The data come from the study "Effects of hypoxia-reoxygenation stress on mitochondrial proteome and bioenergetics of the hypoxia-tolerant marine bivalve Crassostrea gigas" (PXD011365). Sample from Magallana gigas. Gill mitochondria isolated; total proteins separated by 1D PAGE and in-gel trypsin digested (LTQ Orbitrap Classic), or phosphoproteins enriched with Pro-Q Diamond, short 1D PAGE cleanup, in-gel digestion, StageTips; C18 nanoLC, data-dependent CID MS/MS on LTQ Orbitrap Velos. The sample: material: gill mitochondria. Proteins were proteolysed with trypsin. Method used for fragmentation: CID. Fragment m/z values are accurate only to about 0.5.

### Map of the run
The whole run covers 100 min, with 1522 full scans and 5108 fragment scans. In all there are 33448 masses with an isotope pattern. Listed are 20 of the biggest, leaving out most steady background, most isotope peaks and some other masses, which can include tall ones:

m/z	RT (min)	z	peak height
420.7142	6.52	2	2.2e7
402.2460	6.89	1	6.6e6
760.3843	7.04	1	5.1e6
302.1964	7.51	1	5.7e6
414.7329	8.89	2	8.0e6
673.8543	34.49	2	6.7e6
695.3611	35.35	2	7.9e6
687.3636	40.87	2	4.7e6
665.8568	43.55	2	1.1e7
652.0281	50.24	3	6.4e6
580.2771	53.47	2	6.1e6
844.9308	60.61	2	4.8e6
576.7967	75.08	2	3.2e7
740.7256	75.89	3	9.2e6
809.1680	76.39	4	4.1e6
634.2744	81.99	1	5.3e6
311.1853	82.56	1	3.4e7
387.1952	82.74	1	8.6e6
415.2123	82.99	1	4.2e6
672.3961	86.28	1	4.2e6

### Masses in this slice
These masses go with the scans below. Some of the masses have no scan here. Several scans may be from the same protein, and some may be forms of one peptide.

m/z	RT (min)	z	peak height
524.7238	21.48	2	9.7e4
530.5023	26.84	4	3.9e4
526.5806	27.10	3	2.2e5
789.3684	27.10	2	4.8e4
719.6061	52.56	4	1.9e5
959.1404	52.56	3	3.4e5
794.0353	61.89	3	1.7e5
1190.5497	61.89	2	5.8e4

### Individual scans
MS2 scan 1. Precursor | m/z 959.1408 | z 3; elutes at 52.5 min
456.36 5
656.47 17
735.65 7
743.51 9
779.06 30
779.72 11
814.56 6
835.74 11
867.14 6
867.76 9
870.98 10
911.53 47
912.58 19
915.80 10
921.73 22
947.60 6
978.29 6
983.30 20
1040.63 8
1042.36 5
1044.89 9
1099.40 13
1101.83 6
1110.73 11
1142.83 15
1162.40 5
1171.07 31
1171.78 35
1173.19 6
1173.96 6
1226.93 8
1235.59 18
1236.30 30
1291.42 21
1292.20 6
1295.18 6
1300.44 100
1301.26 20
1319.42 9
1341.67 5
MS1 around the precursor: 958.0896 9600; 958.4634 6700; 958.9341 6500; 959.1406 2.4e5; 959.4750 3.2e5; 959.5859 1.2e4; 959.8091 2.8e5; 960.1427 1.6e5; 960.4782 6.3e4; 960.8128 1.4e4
Interpretation: YIEEGSNQITAISKGDEEPASPEAARL
Est. probability: 99%
From: Choline transporter-like protein 1 (A0A8W8L2E3, Magallana gigas)
Assignments:
456.36 5 y9 2+
656.47 17 y6
735.65 7 y14 2+
743.51 9 y7
779.06 30 y15 2+
779.72 11 ?
814.56 6 y8
835.74 11 y16 2+
867.14 6 y25 3+
867.76 9 ?
870.98 10 y17 2+
911.53 47 y9
912.58 19 y9 M+1
915.80 10 b26 3+
921.73 22 y18 2+
947.60 6 ?
978.29 6 y19 2+
983.30 20 b18 2+
1040.63 8 y10
1042.36 5 y20 2+
1044.89 9 ?
1099.40 13 y21 2+
1101.83 6 b21-H2O 2+
1110.73 11 b21 2+
1142.83 15 y22 2+
1162.40 5 y23-H2O 2+
1171.07 31 y23 2+
1171.78 35 ?
1173.19 6 ?
1173.96 6 ?
1226.93 8 ?
1235.59 18 y24 2+
1236.30 30 ?
1291.42 21 y25-H2O 2+
1292.20 6 ?
1295.18 6 ?
1300.44 100 y25 2+
1301.26 20 ?
1319.42 9 ?
1341.67 5 y13

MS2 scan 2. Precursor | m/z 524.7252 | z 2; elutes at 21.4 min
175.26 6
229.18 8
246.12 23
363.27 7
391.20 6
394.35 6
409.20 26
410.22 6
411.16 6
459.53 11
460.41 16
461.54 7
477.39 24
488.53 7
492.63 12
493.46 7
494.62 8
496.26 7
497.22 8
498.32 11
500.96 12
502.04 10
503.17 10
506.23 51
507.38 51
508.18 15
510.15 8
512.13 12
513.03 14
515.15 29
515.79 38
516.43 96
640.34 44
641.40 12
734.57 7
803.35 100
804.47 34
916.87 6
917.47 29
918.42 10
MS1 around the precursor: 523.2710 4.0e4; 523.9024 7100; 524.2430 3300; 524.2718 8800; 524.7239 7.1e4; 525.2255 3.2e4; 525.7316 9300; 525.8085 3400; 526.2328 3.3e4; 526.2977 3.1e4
Interpretation: MNYYNTDK
Est. probability: 99%
From: Calcium-transporting ATPase (A0A8W8KGA5, Magallana gigas)
Assignments:
175.26 6 ?
229.18 8 b2-NH3
246.12 23 b2
363.27 7 y3
391.20 6 b3-H2O
394.35 6 ?
409.20 26 b3
410.22 6 b3 M+1
411.16 6 ?
459.53 11 y7 2+
460.41 16 ?
461.54 7 ?
477.39 24 y4
488.53 7 ?
492.63 12 ?
493.46 7 ?
494.62 8 ?
496.26 7 ?
497.22 8 ?
498.32 11 ?
500.96 12 ?
502.04 10 ?
503.17 10 ?
506.23 51 ?
507.38 51 ?
508.18 15 ?
510.15 8 ?
512.13 12 ?
513.03 14 ?
515.15 29 ?
515.79 38 parent-H2O 2+
516.43 96 ?
640.34 44 y5
641.40 12 y5 M+1
734.57 7 ?
803.35 100 y6
804.47 34 y6 M+1
916.87 6 ?
917.47 29 y7
918.42 10 y7 M+1

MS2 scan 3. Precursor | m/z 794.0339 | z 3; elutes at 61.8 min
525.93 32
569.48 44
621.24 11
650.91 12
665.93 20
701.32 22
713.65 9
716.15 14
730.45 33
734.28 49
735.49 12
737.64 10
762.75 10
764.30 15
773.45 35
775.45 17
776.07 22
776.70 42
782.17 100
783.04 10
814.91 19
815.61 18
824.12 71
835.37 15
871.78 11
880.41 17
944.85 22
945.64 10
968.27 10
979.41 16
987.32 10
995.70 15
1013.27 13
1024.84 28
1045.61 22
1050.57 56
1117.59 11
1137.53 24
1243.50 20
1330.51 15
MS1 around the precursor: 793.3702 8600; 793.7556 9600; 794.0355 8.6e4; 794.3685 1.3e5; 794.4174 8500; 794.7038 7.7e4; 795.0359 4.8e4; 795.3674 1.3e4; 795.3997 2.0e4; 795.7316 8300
Interpretation: TDQFEITGSTYSPDGDLYVGSK
Est. probability: 90%
From: Calcium-transporting ATPase (A0A8W8KGA5, Magallana gigas)
Assignments:
525.93 32 y10 2+
569.48 44 y11 2+
621.24 11 b5
650.91 12 y12 2+
665.93 20 b12 2+
701.32 22 y13 2+
713.65 9 ?
716.15 14 ?
730.45 33 ?
734.28 49 b6
735.49 12 ?
737.64 10 ?
762.75 10 b14-H2O 2+
764.30 15 y7-NH3 or y15-H2O 2+
773.45 35 y15 2+
775.45 17 ?
776.07 22 ?
776.70 42 ?
782.17 100 ?
783.04 10 ?
814.91 19 y16-H2O 2+
815.61 18 ?
824.12 71 y16 2+
835.37 15 b7
871.78 11 ?
880.41 17 y17 2+
944.85 22 y18 2+
945.64 10 ?
968.27 10 ?
979.41 16 b9
987.32 10 ?
995.70 15 ?
1013.27 13 ?
1024.84 28 ?
1045.61 22 b19 2+
1050.57 56 y10
1117.59 11 b21 2+
1137.53 24 y11
1243.50 20 b11
1330.51 15 b12

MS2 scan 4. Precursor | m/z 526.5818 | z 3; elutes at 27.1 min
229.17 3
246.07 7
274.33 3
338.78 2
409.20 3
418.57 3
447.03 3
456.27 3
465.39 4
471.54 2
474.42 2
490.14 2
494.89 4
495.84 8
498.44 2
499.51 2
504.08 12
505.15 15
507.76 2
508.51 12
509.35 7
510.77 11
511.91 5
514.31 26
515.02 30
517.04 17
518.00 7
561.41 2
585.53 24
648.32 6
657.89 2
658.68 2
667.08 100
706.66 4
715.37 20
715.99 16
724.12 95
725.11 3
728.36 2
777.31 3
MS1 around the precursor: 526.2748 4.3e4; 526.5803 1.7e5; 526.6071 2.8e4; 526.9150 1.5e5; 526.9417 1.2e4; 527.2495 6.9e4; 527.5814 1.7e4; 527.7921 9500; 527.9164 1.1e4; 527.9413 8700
Relative to scan 2, this peptide measures about 529.29 Da heavier. Recurring here: that scan's b2 and b3. Shifted by that mass, divided by the ion's charge: that scan's y7 2+ to 724.12 (y12 2+ here).
Interpretation: MNYYNTDKSNLSK
Est. probability: 99%
From: Calcium-transporting ATPase (A0A8W8KGA5, Magallana gigas)
Assignments:
229.17 3 ?
246.07 7 b2
274.33 3 ?
338.78 2 ?
409.20 3 b3
418.57 3 ?
447.03 3 y8 2+
456.27 3 ?
465.39 4 ?
471.54 2 ?
474.42 2 ?
490.14 2 ?
494.89 4 ?
495.84 8 ?
498.44 2 ?
499.51 2 ?
504.08 12 y9 2+
505.15 15 ?
507.76 2 ?
508.51 12 ?
509.35 7 ?
510.77 11 ?
511.91 5 ?
514.31 26 ?
515.02 30 ?
517.04 17 ?
518.00 7 ?
561.41 2 ?
585.53 24 y10 2+
648.32 6 ?
657.89 2 ?
658.68 2 ?
667.08 100 y11 2+
706.66 4 ?
715.37 20 ?
715.99 16 ?
724.12 95 y12 2+
725.11 3 ?
728.36 2 ?
777.31 3 ?

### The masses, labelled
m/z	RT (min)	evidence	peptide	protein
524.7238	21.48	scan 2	MNYYNTDK	Calcium-transporting ATPase (A0A8W8KGA5)
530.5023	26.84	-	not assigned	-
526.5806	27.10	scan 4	MNYYNTDKSNLSK	Calcium-transporting ATPase (A0A8W8KGA5)
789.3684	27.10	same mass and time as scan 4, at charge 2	MNYYNTDKSNLSK	Calcium-transporting ATPase (A0A8W8KGA5)
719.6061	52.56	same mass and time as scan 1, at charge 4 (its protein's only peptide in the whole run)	YIEEGSNQITAISKGDEEPASPEAARL	Choline transporter-like protein 1 (A0A8W8L2E3) (rests on one peptide)
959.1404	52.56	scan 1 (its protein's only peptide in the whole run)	YIEEGSNQITAISKGDEEPASPEAARL	Choline transporter-like protein 1 (A0A8W8L2E3) (rests on one peptide)
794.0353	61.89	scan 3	TDQFEITGSTYSPDGDLYVGSK	Calcium-transporting ATPase (A0A8W8KGA5)
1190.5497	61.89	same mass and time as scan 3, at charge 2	TDQFEITGSTYSPDGDLYVGSK	Calcium-transporting ATPase (A0A8W8KGA5)

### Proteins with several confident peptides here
- Scans 2, 3 and 4: 3 peptides of Calcium-transporting ATPase (A0A8W8KGA5, Magallana gigas). These scans cover residues 379-400 and 452-464 of its 1020 residues.